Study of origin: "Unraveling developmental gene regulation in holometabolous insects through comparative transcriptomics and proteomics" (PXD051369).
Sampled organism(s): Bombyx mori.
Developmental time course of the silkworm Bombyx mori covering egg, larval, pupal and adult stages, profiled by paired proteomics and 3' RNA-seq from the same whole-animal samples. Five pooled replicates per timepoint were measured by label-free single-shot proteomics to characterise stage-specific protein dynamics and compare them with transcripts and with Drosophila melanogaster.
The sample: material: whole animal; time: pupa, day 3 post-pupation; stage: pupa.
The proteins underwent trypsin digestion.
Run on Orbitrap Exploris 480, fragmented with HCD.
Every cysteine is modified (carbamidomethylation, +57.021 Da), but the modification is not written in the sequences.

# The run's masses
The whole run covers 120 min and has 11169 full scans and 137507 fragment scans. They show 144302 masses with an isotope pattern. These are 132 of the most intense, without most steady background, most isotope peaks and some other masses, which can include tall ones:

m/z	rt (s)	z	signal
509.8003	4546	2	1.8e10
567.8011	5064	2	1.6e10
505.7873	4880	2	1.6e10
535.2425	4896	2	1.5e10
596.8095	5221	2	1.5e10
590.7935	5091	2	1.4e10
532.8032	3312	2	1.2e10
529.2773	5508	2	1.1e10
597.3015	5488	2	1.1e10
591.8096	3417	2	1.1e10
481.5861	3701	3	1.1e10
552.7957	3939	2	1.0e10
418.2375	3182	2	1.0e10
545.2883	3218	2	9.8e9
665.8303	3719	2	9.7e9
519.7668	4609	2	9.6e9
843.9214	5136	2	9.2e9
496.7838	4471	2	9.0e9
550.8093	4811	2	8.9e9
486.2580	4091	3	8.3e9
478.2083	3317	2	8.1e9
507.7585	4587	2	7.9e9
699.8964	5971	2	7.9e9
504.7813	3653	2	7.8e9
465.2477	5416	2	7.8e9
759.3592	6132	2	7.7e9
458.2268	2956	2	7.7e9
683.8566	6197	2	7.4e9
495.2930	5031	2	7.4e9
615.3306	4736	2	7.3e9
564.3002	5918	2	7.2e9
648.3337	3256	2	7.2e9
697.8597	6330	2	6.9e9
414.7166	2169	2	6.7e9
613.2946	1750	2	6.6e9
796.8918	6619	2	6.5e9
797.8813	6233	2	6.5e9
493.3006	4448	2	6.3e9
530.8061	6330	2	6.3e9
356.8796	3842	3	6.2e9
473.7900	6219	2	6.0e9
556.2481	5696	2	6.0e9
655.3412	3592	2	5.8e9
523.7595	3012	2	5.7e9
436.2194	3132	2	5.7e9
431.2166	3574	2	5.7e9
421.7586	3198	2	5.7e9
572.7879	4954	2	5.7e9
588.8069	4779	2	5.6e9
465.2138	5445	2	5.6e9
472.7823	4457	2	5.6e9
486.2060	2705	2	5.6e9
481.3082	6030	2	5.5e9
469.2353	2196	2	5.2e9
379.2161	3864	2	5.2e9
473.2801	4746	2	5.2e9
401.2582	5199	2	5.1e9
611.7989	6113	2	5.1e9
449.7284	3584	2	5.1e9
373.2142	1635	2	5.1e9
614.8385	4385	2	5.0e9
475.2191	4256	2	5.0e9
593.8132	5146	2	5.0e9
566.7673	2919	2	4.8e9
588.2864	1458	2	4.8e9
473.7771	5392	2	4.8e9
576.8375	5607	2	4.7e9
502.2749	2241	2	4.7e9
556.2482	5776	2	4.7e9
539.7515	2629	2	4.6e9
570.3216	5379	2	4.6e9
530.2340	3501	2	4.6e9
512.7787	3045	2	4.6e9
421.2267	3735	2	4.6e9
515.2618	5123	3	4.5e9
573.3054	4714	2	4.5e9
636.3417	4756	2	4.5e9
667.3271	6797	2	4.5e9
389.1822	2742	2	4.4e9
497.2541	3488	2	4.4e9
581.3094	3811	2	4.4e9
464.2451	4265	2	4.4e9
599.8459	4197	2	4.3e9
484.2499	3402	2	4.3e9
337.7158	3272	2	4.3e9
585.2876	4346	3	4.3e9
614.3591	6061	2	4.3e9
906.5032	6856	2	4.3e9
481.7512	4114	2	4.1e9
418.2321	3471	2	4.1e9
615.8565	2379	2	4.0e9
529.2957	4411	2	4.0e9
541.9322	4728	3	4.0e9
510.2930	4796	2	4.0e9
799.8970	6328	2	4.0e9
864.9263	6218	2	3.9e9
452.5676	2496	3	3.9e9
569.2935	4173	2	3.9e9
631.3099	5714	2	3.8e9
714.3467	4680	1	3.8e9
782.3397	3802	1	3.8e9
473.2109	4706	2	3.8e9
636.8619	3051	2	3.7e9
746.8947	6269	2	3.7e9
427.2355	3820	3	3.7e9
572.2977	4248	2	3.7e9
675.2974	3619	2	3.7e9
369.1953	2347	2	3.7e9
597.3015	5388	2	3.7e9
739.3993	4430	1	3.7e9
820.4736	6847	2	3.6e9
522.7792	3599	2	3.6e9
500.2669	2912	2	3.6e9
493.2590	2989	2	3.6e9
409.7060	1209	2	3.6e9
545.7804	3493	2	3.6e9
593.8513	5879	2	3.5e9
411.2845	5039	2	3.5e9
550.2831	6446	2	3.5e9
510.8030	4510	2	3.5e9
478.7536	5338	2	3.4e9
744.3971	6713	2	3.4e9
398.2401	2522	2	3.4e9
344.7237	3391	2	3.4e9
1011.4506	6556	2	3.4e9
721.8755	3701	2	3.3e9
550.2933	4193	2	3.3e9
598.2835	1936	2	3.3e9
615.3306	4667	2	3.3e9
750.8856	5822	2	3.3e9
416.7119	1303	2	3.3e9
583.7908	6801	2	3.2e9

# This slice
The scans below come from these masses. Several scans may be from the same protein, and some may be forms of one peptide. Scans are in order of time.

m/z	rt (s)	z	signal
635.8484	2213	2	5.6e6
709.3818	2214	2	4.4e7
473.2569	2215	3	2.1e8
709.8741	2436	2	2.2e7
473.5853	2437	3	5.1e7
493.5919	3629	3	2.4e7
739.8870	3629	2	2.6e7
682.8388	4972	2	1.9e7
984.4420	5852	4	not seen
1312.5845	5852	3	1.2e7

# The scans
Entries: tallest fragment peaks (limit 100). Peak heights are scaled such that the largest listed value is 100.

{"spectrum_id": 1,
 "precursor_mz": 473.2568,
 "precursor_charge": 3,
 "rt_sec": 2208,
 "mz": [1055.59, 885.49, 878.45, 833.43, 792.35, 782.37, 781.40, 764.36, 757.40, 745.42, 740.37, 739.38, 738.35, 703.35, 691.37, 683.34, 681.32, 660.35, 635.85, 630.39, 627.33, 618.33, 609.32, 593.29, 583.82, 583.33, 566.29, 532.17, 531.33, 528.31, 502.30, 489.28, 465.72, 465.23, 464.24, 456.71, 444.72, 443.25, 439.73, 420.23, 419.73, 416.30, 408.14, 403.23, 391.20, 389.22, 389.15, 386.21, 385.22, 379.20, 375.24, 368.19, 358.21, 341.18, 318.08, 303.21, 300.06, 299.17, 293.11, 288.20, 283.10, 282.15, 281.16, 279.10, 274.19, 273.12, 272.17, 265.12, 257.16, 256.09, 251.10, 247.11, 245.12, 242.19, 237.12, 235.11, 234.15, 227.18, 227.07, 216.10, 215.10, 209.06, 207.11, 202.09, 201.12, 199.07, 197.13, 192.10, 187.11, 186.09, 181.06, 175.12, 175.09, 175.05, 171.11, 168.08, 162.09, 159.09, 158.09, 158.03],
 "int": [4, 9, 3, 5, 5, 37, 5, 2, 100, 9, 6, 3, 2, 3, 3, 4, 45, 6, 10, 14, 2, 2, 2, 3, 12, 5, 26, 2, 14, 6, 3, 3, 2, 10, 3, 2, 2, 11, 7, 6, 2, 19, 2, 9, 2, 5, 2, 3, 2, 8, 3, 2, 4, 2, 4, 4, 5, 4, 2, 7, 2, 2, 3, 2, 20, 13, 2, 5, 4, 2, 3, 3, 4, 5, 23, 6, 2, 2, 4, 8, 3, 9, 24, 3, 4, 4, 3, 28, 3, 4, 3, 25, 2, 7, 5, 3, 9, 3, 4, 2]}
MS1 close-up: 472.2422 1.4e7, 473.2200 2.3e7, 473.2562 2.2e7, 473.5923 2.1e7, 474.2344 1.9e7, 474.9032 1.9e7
Ion assignments:
757.40,y7
175.12,y1
207.11,a2
274.19,y2
273.12,SQG internal
583.82,y11-NH3++
443.25,y8++
635.85,y12++
885.49,y8
379.20,y7++
660.35,y6
740.37,y7-NH3
528.31,y10++
235.11,b2
583.33,y11-H2O++
158.09,y1-NH3
1055.59,y10
257.16,y2-NH3
299.17,QGL internal
358.21,y3-NH3
375.24,y3
489.28,y4
386.21,SQGL internal
739.38,y7-H2O
627.33,y12-NH3++
Call: FSQGLKPGNNTVR
Estimated confidence: 99%
Protein: tyrosinase (A0A8R2R5Q3)
Further peaks fit a co-eluting peptide: YTDYEVR, 2+, precursor 473.22. Ions: b2 265.12, y3 403.23, y4 566.29, y5 681.32, y6 782.37

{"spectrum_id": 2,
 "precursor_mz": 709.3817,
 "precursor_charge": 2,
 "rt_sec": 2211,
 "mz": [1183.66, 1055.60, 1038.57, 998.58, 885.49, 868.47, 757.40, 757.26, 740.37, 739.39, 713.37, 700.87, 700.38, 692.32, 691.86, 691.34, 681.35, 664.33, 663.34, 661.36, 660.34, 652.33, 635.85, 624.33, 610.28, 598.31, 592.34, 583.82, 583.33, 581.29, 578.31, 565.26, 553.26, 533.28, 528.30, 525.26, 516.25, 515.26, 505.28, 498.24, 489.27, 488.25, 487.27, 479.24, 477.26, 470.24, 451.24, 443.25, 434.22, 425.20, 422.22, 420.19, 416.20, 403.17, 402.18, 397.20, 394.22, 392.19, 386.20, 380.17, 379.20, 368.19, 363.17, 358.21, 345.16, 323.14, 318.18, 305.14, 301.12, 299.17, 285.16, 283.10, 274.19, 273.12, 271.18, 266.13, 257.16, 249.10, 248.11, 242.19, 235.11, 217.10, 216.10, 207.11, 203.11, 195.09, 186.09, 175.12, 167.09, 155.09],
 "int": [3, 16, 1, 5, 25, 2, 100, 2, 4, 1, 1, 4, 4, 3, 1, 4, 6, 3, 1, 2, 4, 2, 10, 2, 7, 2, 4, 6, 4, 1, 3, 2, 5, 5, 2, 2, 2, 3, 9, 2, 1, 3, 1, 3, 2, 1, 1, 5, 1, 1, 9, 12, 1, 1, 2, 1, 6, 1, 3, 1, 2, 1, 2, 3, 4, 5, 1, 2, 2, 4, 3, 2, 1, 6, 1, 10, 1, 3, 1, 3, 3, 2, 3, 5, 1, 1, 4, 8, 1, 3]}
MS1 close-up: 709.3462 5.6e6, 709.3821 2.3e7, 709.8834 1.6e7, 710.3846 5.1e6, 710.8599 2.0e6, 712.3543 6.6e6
Same neutral mass as scan 1, in a different charge state and at about the same time. Shared peaks include that scan's y6, y7, y7++, y8, y8++, y10, y10++ and y12++.
Ion assignments:
757.40,y7
885.49,y8
1055.60,y10
420.19,b4
635.85,y12++
505.28,a5
175.12,y1
583.82,y11-NH3++
273.12,SQG internal
443.25,y8++
998.58,y9
207.11,a2
533.28,b5
740.37,y7-NH3
700.87,precursor-NH3++
299.17,QGL internal
592.34,y11++
700.38,precursor-H2O++
186.09,QG internal
583.33,y11-H2O++
660.34,y6
345.16,b3-H2O
386.20,SQGL internal
216.10,SQ internal
358.21,y3-NH3
242.19,LK internal
515.26,b5-H2O
235.11,b2
1183.66,y11
528.30,y10++
516.25,b5-NH3
868.47,y8-NH3
402.18,b4-H2O
363.17,b3
217.10,b2-H2O
379.20,y7++
257.16,y2-NH3
392.19,a4
403.17,b4-NH3
739.39,y7-H2O
1038.57,y10-NH3
274.19,y2
Call: FSQGLKPGNNTVR
Estimated confidence: 99%
Protein: tyrosinase (A0A8R2R5Q3)

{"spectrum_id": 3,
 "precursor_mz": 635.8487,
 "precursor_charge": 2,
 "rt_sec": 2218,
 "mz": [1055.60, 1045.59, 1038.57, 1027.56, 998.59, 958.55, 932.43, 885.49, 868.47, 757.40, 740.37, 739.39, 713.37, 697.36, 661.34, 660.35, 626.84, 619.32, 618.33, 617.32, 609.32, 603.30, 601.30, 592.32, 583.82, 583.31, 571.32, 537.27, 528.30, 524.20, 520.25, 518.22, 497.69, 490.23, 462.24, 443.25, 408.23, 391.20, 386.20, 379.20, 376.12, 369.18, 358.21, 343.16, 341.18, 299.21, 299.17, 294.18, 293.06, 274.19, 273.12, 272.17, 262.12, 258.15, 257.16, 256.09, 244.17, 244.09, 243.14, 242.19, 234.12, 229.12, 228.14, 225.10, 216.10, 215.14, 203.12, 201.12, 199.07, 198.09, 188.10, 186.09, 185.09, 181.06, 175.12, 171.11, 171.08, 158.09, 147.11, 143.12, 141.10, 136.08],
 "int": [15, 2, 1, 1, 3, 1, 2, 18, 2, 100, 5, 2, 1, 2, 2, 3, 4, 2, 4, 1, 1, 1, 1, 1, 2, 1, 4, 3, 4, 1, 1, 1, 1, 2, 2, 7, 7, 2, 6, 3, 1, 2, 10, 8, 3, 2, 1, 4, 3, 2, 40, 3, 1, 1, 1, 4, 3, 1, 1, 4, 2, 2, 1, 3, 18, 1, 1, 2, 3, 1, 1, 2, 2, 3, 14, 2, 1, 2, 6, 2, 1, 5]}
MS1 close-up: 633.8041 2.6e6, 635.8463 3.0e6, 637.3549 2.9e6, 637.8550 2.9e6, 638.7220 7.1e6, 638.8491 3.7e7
Against scan 1, this peptide measures about 147.07 Da lighter. The two peak together, so the shorter may have broken off the longer in the ion source. Shared peaks include scan 1's y2, y6, y7, y7++, y8, y8++, y10 and y10++.
Ion assignments:
757.40,y7
273.12,b3
885.49,y8
216.10,b2
1055.60,y10
175.12,y1
358.21,y3-NH3
443.25,y8++
386.20,b4
740.37,y7-NH3
242.19,LK internal
256.09,b3-NH3
626.84,precursor-H2O++
528.30,y10++
660.35,y6
379.20,y7++
998.59,y9
199.07,b2-NH3
186.09,QG internal
583.82,y11-NH3++
274.19,y2
143.12,GL-CO internal
171.11,GL internal
299.21,GLK internal
739.39,y7-H2O
158.09,y1-NH3
868.47,y8-NH3
201.12,TV internal
369.18,b4-NH3
198.09,b2-H2O
299.17,QGL internal
1038.57,y10-NH3
188.10,a2
257.16,y2-NH3
Call: SQGLKPGNNTVR
Estimated confidence: 99%
Protein: tyrosinase (A0A8R2R5Q3)

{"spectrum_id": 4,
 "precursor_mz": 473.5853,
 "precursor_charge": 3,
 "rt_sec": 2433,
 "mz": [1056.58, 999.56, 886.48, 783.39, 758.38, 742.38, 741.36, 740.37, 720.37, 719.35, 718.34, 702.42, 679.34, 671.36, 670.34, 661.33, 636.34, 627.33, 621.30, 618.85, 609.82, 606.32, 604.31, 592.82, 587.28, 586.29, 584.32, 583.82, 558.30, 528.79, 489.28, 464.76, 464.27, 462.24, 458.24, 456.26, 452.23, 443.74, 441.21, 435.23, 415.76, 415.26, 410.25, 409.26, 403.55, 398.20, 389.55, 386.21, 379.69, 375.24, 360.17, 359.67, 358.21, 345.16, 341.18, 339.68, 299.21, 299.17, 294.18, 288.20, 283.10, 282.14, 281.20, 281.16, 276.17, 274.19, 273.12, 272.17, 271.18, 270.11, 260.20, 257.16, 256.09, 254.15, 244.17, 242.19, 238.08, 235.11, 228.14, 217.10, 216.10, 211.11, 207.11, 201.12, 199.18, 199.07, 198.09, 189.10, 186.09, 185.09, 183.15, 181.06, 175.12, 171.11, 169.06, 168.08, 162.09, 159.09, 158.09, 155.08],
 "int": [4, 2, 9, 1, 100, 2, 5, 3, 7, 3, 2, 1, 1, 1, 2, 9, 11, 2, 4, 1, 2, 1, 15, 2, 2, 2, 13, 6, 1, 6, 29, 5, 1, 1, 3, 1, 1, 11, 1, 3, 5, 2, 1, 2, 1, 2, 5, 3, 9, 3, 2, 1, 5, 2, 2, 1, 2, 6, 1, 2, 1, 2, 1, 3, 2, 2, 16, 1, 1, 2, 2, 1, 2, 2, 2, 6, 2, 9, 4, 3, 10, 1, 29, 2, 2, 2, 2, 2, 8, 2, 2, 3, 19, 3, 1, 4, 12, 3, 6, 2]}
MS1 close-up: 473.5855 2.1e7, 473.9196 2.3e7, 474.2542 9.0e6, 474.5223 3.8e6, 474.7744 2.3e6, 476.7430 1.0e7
Against scan 2, this peptide measures about 0.99 Da heavier. The peaks in common include that scan's b2, y1 and y2. Shifted by that mass, divided by the ion's charge: scan 2's y6 to 661.33, y7 to 758.38, y7++ to 379.69, y8 to 886.48, y8++ to 443.74.
Ion assignments:
758.38,y7
207.11,a2
489.28,y4
175.12,y1
273.12,SQG internal
604.31,y5
584.32,y11-NH3++
443.74,y8++
636.34,y12++
216.10,SQ internal
661.33,y6
379.69,y7++
886.48,y8
235.11,b2
186.09,QG internal
528.79,y10++
583.82,y11-H2O++
158.09,y1-NH3
242.19,LK internal
299.17,QGL internal
358.21,y3-NH3
741.36,y7-NH3
1056.58,y10
375.24,y3
740.37,y7-H2O
171.11,GL internal
435.23,y8-NH3++
217.10,b2-H2O
386.21,SQGL internal
274.19,y2
592.82,y11++
201.12,TV internal
299.21,GLK internal
345.16,b3-H2O
270.11,PGN[+0.9840] internal
587.28,y5-NH3
999.56,y9
155.08,PG internal
398.20,KPGN[+0.9840] internal
627.33,y12-H2O++
198.09,SQ-H2O internal
257.16,y2-NH3
Call: FSQGLKPGN[+0.9840]NTVR
Estimated confidence: 95%
Protein: tyrosinase (A0A8R2R5Q3)

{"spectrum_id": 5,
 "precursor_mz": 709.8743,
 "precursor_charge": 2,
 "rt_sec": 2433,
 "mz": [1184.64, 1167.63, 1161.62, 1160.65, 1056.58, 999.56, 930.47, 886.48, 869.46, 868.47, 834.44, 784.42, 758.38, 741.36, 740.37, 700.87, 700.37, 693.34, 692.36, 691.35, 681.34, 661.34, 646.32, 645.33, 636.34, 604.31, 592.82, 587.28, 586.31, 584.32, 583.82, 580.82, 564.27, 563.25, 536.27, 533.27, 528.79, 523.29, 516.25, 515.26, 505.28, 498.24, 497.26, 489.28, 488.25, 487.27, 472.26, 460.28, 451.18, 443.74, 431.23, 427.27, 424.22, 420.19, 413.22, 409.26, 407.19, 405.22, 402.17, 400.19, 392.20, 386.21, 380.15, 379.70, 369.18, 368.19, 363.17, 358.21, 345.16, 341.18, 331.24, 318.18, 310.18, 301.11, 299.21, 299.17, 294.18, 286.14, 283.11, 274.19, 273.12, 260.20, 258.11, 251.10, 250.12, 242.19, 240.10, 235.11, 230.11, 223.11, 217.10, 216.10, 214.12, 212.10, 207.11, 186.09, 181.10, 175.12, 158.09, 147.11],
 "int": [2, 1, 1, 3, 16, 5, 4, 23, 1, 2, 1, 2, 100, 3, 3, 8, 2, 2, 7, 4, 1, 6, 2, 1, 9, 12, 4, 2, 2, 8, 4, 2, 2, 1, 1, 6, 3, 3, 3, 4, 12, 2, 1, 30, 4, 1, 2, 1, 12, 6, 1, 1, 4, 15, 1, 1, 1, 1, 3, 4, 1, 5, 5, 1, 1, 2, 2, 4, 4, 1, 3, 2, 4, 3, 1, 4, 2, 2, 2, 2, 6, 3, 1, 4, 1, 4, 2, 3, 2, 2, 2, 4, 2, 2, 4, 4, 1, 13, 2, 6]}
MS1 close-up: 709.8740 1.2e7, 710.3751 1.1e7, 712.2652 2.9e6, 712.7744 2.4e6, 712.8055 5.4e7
Same neutral mass as scan 4, at another charge and at about the same time. Shared peaks include that scan's y7++, y8, y8++, y9, y10, y10++, y11++ and y12++.
Ion assignments:
758.38,y7
489.28,y4
886.48,y8
1056.58,y10
420.19,b4
175.12,y1
604.31,y5
505.28,a5
636.34,y12++
700.87,precursor-H2O++
584.32,y11-NH3++
273.12,SQG internal
443.74,y8++
533.27,b5
999.56,y9
386.21,SQGL internal
207.11,a2
299.17,QGL internal
242.19,LK internal
216.10,SQ internal
592.82,y11++
345.16,b3-H2O
930.47,b9
583.82,y11-H2O++
358.21,y3-NH3
186.09,QG internal
515.26,b5-H2O
528.79,y10++
235.11,b2
516.25,b5-NH3
741.36,y7-NH3
740.37,y7-H2O
402.17,b4-H2O
868.47,y8-H2O
217.10,b2-H2O
158.09,y1-NH3
363.17,b3
1184.64,y11
472.26,y4-NH3
587.28,y5-NH3
274.19,y2
379.70,y7++
392.20,a4
869.46,y8-NH3
427.27,QGLK internal
299.21,GLK internal
Call: FSQGLKPGN[+0.9840]NTVR
Estimated confidence: 99%
Protein: tyrosinase (A0A8R2R5Q3)

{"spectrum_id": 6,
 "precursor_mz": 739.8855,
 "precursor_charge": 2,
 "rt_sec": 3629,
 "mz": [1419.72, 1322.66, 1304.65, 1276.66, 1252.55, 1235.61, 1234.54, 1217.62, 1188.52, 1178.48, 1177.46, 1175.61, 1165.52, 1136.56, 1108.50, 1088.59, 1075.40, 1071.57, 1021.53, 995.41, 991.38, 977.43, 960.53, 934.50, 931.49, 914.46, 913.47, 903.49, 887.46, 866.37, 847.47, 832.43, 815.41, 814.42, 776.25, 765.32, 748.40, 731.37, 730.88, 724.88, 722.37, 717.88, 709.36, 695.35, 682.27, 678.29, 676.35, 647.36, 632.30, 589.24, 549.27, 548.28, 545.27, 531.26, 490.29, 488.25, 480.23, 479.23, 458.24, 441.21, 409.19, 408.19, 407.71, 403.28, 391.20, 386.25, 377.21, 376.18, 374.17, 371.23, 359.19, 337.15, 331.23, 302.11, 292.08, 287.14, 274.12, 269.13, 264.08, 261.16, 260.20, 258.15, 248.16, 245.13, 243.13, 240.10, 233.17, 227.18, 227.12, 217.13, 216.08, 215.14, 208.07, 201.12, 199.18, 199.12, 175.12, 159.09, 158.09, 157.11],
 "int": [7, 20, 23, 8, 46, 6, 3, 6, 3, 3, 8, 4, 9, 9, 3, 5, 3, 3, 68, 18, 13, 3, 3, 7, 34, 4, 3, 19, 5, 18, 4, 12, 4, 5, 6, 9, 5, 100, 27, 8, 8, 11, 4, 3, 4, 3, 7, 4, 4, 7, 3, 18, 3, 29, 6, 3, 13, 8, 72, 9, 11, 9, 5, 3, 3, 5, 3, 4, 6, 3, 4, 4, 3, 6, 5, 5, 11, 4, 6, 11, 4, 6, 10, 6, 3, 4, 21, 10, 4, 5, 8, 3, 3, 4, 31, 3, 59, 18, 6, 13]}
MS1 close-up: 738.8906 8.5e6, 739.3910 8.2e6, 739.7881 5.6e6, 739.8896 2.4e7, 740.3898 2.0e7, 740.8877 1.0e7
Ion assignments:
731.37,b7
458.24,b4
1021.53,y9
175.12,y1
931.49,b9
531.26,y4-NH3
730.88,precursor-H2O++
1304.65,b12
1322.66,y12
903.49,a9
548.28,y4
157.11,y1-H2O
441.21,b4-NH3
1136.56,y10
1276.66,a12
934.50,y8
1217.62,y11-H2O
374.17,PFE internal
245.13,PF internal
158.09,y1-NH3
407.71,b8-H2O++
748.40,y6
287.14,y2-NH3
217.13,PF-CO internal
1175.61,b11
227.12,b2-NH3
647.36,y5
847.47,y7
632.30,b6
201.12,VT internal
914.46,b9-NH3
545.27,b5
913.47,b9-H2O
Call: RSVDSSVTVPFER
Estimated confidence: 99%
Protein: tyrosinase (A0A8R2R5Q3)
Further peaks fit a co-eluting peptide: IISGLETSEENMR, 2+, precursor 739.86. Ions: b2 227.18, y5 678.29, y6 765.32, y7 866.37, y8 995.41, y9 1108.50, y10 1165.52, y11 1252.55

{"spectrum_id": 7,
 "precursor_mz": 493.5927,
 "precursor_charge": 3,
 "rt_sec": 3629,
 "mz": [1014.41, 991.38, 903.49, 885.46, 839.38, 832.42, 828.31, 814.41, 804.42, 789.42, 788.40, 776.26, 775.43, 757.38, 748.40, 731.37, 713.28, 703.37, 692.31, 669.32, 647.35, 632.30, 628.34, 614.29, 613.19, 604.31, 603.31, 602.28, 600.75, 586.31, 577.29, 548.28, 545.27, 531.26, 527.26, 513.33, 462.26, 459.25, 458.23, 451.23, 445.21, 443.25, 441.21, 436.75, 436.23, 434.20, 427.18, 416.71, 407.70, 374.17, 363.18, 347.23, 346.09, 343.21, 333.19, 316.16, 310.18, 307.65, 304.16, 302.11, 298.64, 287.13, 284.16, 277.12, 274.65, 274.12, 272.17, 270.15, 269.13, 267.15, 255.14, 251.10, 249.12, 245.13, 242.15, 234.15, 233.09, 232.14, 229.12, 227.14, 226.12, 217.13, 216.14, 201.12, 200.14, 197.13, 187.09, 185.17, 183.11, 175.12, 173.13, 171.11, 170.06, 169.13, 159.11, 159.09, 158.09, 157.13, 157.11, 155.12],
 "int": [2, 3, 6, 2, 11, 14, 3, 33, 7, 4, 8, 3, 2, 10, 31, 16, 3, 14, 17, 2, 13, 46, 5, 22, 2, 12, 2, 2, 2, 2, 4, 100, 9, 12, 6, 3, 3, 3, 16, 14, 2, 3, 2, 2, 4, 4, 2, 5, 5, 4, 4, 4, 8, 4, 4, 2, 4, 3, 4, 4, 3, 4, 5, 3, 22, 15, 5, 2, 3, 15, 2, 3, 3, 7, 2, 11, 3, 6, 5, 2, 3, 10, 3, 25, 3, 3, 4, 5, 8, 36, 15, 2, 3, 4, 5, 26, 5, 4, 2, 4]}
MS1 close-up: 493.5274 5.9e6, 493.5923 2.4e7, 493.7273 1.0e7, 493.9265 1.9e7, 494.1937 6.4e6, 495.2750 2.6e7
The same neutral mass as scan 6, in a different charge state and at about the same time. The peaks in common include that scan's b4, b5, b6, b7, y1, y4, y5 and y6.
Ion assignments:
548.28,y4
632.30,b6
175.12,y1
814.41,b8-H2O
748.40,y6
201.12,VT internal
614.29,b6-H2O
274.65,y4++
731.37,b7
458.23,b4
173.13,VT-CO internal
703.37,a7
451.23,y3
832.42,b8
647.35,y5
531.26,y4-NH3
604.31,a6
217.13,PF-CO internal
545.27,b5
183.11,VT-H2O internal
804.42,a8
245.13,PF internal
527.26,b5-H2O
407.70,b8-H2O++
158.09,y1-NH3
416.71,b8++
374.17,PFE internal
304.16,y2
169.13,VP-CO internal
343.21,b3
434.20,y3-NH3
287.13,y2-NH3
277.12,FE internal
307.65,b6-H2O++
197.13,VP internal
249.12,FE-CO internal
226.12,y3++
441.21,b4-NH3
Call: RSVDSSVTVPFER
Estimated confidence: 99%
Protein: tyrosinase (A0A8R2R5Q3)

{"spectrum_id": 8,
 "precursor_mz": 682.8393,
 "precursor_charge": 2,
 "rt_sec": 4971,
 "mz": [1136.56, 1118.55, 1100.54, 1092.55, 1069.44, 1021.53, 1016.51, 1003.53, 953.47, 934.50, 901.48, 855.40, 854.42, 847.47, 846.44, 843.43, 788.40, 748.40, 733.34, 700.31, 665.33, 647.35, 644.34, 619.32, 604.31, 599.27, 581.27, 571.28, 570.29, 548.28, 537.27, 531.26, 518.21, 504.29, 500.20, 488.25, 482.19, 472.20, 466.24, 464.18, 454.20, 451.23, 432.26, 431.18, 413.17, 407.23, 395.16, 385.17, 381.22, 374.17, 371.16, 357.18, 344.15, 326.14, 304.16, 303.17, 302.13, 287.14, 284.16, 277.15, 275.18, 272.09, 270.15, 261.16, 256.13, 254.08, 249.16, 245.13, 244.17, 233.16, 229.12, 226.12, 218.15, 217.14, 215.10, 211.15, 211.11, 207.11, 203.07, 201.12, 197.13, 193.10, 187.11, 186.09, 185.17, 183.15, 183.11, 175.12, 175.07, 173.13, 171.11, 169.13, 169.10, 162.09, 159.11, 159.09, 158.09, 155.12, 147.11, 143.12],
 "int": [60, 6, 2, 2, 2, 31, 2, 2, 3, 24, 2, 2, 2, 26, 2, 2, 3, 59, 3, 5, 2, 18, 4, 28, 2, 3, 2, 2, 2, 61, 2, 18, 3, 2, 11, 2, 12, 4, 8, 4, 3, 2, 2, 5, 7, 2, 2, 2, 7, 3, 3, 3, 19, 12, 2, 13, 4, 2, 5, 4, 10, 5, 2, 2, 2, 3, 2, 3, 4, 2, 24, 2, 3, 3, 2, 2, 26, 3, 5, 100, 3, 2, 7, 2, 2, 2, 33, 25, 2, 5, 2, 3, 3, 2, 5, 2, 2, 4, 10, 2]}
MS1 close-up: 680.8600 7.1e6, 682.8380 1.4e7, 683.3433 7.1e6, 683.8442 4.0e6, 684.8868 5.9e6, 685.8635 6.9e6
Relative to scan 7, this peptide measures about 114.09 Da lighter. Shared peaks include that scan's y1, y2, y3, y4, y5 and y6. Moved by the same mass: scan 7's b3 to 229.12 (b2 here), b4 to 344.15 (b3 here), b5 to 431.18 (b4 here), b6 to 518.21 (b5 here).
Ion assignments:
201.12,a2
548.28,y4
1136.56,y10
748.40,y6
1021.53,y9
847.47,y7
211.11,b2-H2O
175.12,y1
229.12,b2
934.50,y8
344.15,b3
647.35,y5
531.26,y4-NH3
326.14,b3-H2O
500.20,b5-H2O
187.11,SV internal
413.17,b4-H2O
1118.55,y10-H2O
431.18,b4
203.07,DS internal
700.31,b7-H2O
159.11,SV-CO internal
302.13,VDS internal
245.13,PF internal
197.13,VP internal
599.27,b6-H2O
217.14,PF-CO internal
169.10,SV-H2O internal
374.17,PFE internal
518.21,b5
169.13,VP-CO internal
215.10,VD internal
287.14,y2-NH3
158.09,y1-NH3
304.16,y2
175.07,SS internal
451.23,y3
Call: [+42.0106]-SVDSSVTVPFER
Estimated confidence: 75%
Alternatives: none of these (25%)
Protein: tyrosinase (A0A8R2R5Q3), if the peptide is right

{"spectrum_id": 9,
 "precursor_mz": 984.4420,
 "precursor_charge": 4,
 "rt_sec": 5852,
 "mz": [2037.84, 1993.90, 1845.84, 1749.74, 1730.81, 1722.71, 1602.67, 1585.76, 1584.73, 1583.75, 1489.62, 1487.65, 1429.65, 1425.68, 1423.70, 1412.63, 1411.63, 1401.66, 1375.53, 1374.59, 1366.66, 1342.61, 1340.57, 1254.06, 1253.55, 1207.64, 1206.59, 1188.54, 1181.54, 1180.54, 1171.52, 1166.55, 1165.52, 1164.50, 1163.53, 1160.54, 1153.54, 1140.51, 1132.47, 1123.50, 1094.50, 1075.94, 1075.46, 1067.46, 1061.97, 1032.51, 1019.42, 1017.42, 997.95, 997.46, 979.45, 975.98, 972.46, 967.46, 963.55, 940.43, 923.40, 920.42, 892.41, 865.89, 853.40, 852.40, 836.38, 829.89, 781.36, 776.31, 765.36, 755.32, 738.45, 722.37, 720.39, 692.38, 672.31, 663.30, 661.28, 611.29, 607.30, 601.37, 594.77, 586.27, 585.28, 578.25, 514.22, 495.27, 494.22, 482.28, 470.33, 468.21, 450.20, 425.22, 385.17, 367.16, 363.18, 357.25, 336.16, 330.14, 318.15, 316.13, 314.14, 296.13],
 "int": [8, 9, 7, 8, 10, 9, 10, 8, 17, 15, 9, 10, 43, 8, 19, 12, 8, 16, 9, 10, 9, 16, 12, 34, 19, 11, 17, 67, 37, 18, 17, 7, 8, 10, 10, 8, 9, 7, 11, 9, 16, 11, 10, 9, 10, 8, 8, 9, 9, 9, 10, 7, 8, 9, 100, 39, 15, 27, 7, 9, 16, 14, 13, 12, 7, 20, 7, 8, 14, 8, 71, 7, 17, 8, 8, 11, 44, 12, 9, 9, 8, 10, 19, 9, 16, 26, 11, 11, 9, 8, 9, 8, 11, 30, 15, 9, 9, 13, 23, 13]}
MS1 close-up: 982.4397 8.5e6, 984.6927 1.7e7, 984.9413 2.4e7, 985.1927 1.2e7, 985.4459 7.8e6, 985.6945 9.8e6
Ion assignments:
963.55,y8
720.39,PQHMLI internal
1188.54,b11
607.30,PQHML internal
1429.65,b14
1254.06,y21++ M+1
357.25,y3
920.42,b8
482.28,y8++
314.14,SPE internal
1423.70,y12
1253.55,y21++
514.22,PESAE internal
1171.52,b11-NH3
494.22,PQHM internal
1401.66,a14
1342.61,b13
1583.75,y13
923.40,y15++
336.16,b3
738.45,y6
296.13,SPE-H2O internal
601.37,y5
1412.63,b14-NH3
470.33,y4
468.21,PGSPE internal
363.18,PQH internal
578.25,b5
1730.81,y14
450.20,b4
1366.66,y11
330.14,SNQ internal
385.17,PESA internal
865.89,y14++
586.27,b11-NH3++
318.15,b3-H2O
594.77,b11++
1160.54,a11
663.30,b13-NH3++
1411.63,b14-H2O
661.28,PESAEF internal
1845.84,y15
1140.51,y19++
Call: TFSNQADRPGNPGSPESAEFDFCGCGWPQHMLIPK
Estimated confidence: 99%
Protein: tyrosinase (A0A8R2R5Q3)

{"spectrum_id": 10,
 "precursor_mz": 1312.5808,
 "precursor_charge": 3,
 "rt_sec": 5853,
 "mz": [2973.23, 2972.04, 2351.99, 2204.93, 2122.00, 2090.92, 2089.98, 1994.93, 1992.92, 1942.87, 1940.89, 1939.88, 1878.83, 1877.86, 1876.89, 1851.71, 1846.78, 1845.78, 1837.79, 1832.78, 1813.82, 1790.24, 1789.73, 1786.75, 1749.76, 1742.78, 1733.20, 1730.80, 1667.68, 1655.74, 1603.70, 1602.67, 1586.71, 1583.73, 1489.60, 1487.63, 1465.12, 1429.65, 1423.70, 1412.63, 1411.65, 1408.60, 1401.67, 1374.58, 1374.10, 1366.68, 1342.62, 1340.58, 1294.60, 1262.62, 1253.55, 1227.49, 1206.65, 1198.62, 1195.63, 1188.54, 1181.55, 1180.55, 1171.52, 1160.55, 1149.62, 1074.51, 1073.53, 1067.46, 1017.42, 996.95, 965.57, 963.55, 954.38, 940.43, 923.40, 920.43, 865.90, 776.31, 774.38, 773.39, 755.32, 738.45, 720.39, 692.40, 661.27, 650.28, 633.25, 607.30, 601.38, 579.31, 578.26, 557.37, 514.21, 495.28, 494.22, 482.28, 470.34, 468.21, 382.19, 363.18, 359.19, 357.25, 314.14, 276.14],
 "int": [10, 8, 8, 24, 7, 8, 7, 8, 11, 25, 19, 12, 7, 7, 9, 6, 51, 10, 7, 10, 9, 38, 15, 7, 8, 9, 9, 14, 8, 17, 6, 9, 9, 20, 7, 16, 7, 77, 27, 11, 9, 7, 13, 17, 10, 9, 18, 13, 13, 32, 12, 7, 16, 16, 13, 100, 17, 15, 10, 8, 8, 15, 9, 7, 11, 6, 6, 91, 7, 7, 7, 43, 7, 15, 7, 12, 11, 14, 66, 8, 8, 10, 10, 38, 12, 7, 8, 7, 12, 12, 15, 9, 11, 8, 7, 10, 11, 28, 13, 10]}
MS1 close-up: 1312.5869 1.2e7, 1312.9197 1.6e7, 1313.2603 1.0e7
Ion assignments:
1188.54,b11
963.55,y8
1429.65,b14
720.39,PQHMLI internal
920.43,b8
1790.24,b32++ M+1
607.30,PQHML internal
357.25,y3
1423.70,y12
1942.87,b19
2204.93,b21
1583.73,y13
1342.62,b13
1655.74,b16
1206.65,y10
1789.73,b32++
1074.51,b10
494.22,PQHM internal
1730.80,y14
738.45,y6
314.14,SPE internal
1253.55,y21++
514.21,PESAE internal
601.38,y5
1992.92,y16
470.34,y4
1412.63,b14-NH3
1374.10,y24++
1171.52,b11-NH3
363.18,PQH internal
1411.65,b14-H2O
1813.82,b18
482.28,y8++
1366.68,y11
1742.78,b17
1733.20,b31++
1160.55,a11
1149.62,y9
468.21,PGSPE internal
2351.99,b22
578.26,b5
1667.68,b30++
382.19,HML internal
865.90,y14++
923.40,y15++
1837.79,b33-NH3++
996.95,y16++
Call: TFSNQADRPGNPGSPESAEFDFCGCGWPQHMLIPK with an M+1 precursor
Estimated confidence: 99%
Protein: tyrosinase (A0A8R2R5Q3)

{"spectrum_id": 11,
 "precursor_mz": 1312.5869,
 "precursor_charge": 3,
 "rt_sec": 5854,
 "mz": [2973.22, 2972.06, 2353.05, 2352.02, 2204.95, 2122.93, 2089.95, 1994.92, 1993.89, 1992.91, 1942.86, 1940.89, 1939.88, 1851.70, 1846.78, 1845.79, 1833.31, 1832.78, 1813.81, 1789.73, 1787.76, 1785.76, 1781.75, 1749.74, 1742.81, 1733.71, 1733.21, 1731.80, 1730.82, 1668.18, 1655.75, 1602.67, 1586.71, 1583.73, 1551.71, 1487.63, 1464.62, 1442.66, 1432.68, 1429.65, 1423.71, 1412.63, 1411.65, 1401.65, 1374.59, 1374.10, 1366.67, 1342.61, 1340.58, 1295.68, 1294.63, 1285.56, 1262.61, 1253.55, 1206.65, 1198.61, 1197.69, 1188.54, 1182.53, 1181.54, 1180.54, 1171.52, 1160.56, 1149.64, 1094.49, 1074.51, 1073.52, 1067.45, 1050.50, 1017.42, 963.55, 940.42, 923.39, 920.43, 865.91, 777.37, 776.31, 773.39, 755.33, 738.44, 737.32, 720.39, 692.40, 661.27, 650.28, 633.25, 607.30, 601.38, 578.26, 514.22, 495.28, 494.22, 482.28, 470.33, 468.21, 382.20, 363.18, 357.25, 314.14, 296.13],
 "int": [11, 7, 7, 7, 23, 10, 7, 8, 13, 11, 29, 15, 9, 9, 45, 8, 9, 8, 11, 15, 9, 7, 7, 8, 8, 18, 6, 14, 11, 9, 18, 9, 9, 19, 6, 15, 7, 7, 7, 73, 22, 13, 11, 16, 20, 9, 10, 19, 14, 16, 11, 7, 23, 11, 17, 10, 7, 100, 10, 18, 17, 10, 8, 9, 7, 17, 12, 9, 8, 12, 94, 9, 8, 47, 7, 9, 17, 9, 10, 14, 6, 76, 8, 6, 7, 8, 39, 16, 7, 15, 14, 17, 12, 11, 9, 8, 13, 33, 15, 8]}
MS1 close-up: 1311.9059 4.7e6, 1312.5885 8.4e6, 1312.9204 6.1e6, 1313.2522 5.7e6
Ion assignments:
1188.54,b11
963.55,y8
720.39,PQHMLI internal
1429.65,b14
920.43,b8
1846.78,y15 M+1
607.30,PQHML internal
357.25,y3
1942.86,b19
2204.95,b21
1423.71,y12
1342.61,b13
1583.73,y13
1655.75,b16
1733.71,b31++ M+1
494.22,PQHM internal
1074.51,b10
1206.65,y10
1401.65,a14
601.38,y5
1789.73,b32++
314.14,SPE internal
514.22,PESAE internal
738.44,y6
1412.63,b14-NH3
363.18,PQH internal
482.28,y8++
470.33,y4
1253.55,y21++
1992.91,y16
1813.81,b18
1411.65,b14-H2O
1730.82,y14
1171.52,b11-NH3
755.33,b15-NH3++
1366.67,y11
1149.64,y9
1374.10,y24++
468.21,PGSPE internal
1160.56,a11
296.13,SPE-H2O internal
1742.81,b17
1845.79,y15
2089.95,b20
865.91,y14++
578.26,b5
2352.02,b22
1733.21,b31++
Call: TFSNQADRPGNPGSPESAEFDFCGCGWPQHMLIPK with an M+1 precursor
Estimated confidence: 99%
Protein: tyrosinase (A0A8R2R5Q3)

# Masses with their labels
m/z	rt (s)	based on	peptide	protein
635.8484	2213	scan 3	SQGLKPGNNTVR	tyrosinase (A0A8R2R5Q3)
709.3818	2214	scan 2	FSQGLKPGNNTVR	tyrosinase (A0A8R2R5Q3)
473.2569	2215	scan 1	FSQGLKPGNNTVR	tyrosinase (A0A8R2R5Q3)
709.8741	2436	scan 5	FSQGLKPGN[+0.9840]NTVR	tyrosinase (A0A8R2R5Q3)
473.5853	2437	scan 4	FSQGLKPGN[+0.9840]NTVR	tyrosinase (A0A8R2R5Q3)
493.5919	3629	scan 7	RSVDSSVTVPFER	tyrosinase (A0A8R2R5Q3)
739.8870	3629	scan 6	RSVDSSVTVPFER	tyrosinase (A0A8R2R5Q3)
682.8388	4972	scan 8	[+42.0106]-SVDSSVTVPFER (uncertain)	tyrosinase (A0A8R2R5Q3), if the peptide is right
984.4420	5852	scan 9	TFSNQADRPGNPGSPESAEFDFCGCGWPQHMLIPK	tyrosinase (A0A8R2R5Q3)
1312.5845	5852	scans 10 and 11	TFSNQADRPGNPGSPESAEFDFCGCGWPQHMLIPK with an M+1 precursor	tyrosinase (A0A8R2R5Q3)

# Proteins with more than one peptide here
- Scans 1, 2, 3, 4, 5, 6, 7, 9, 10 and 11: 4 peptides of tyrosinase (A0A8R2R5Q3). These scans cover residues 532-544 and 546-593 of its 685 residues. Scan 8 may belong here too.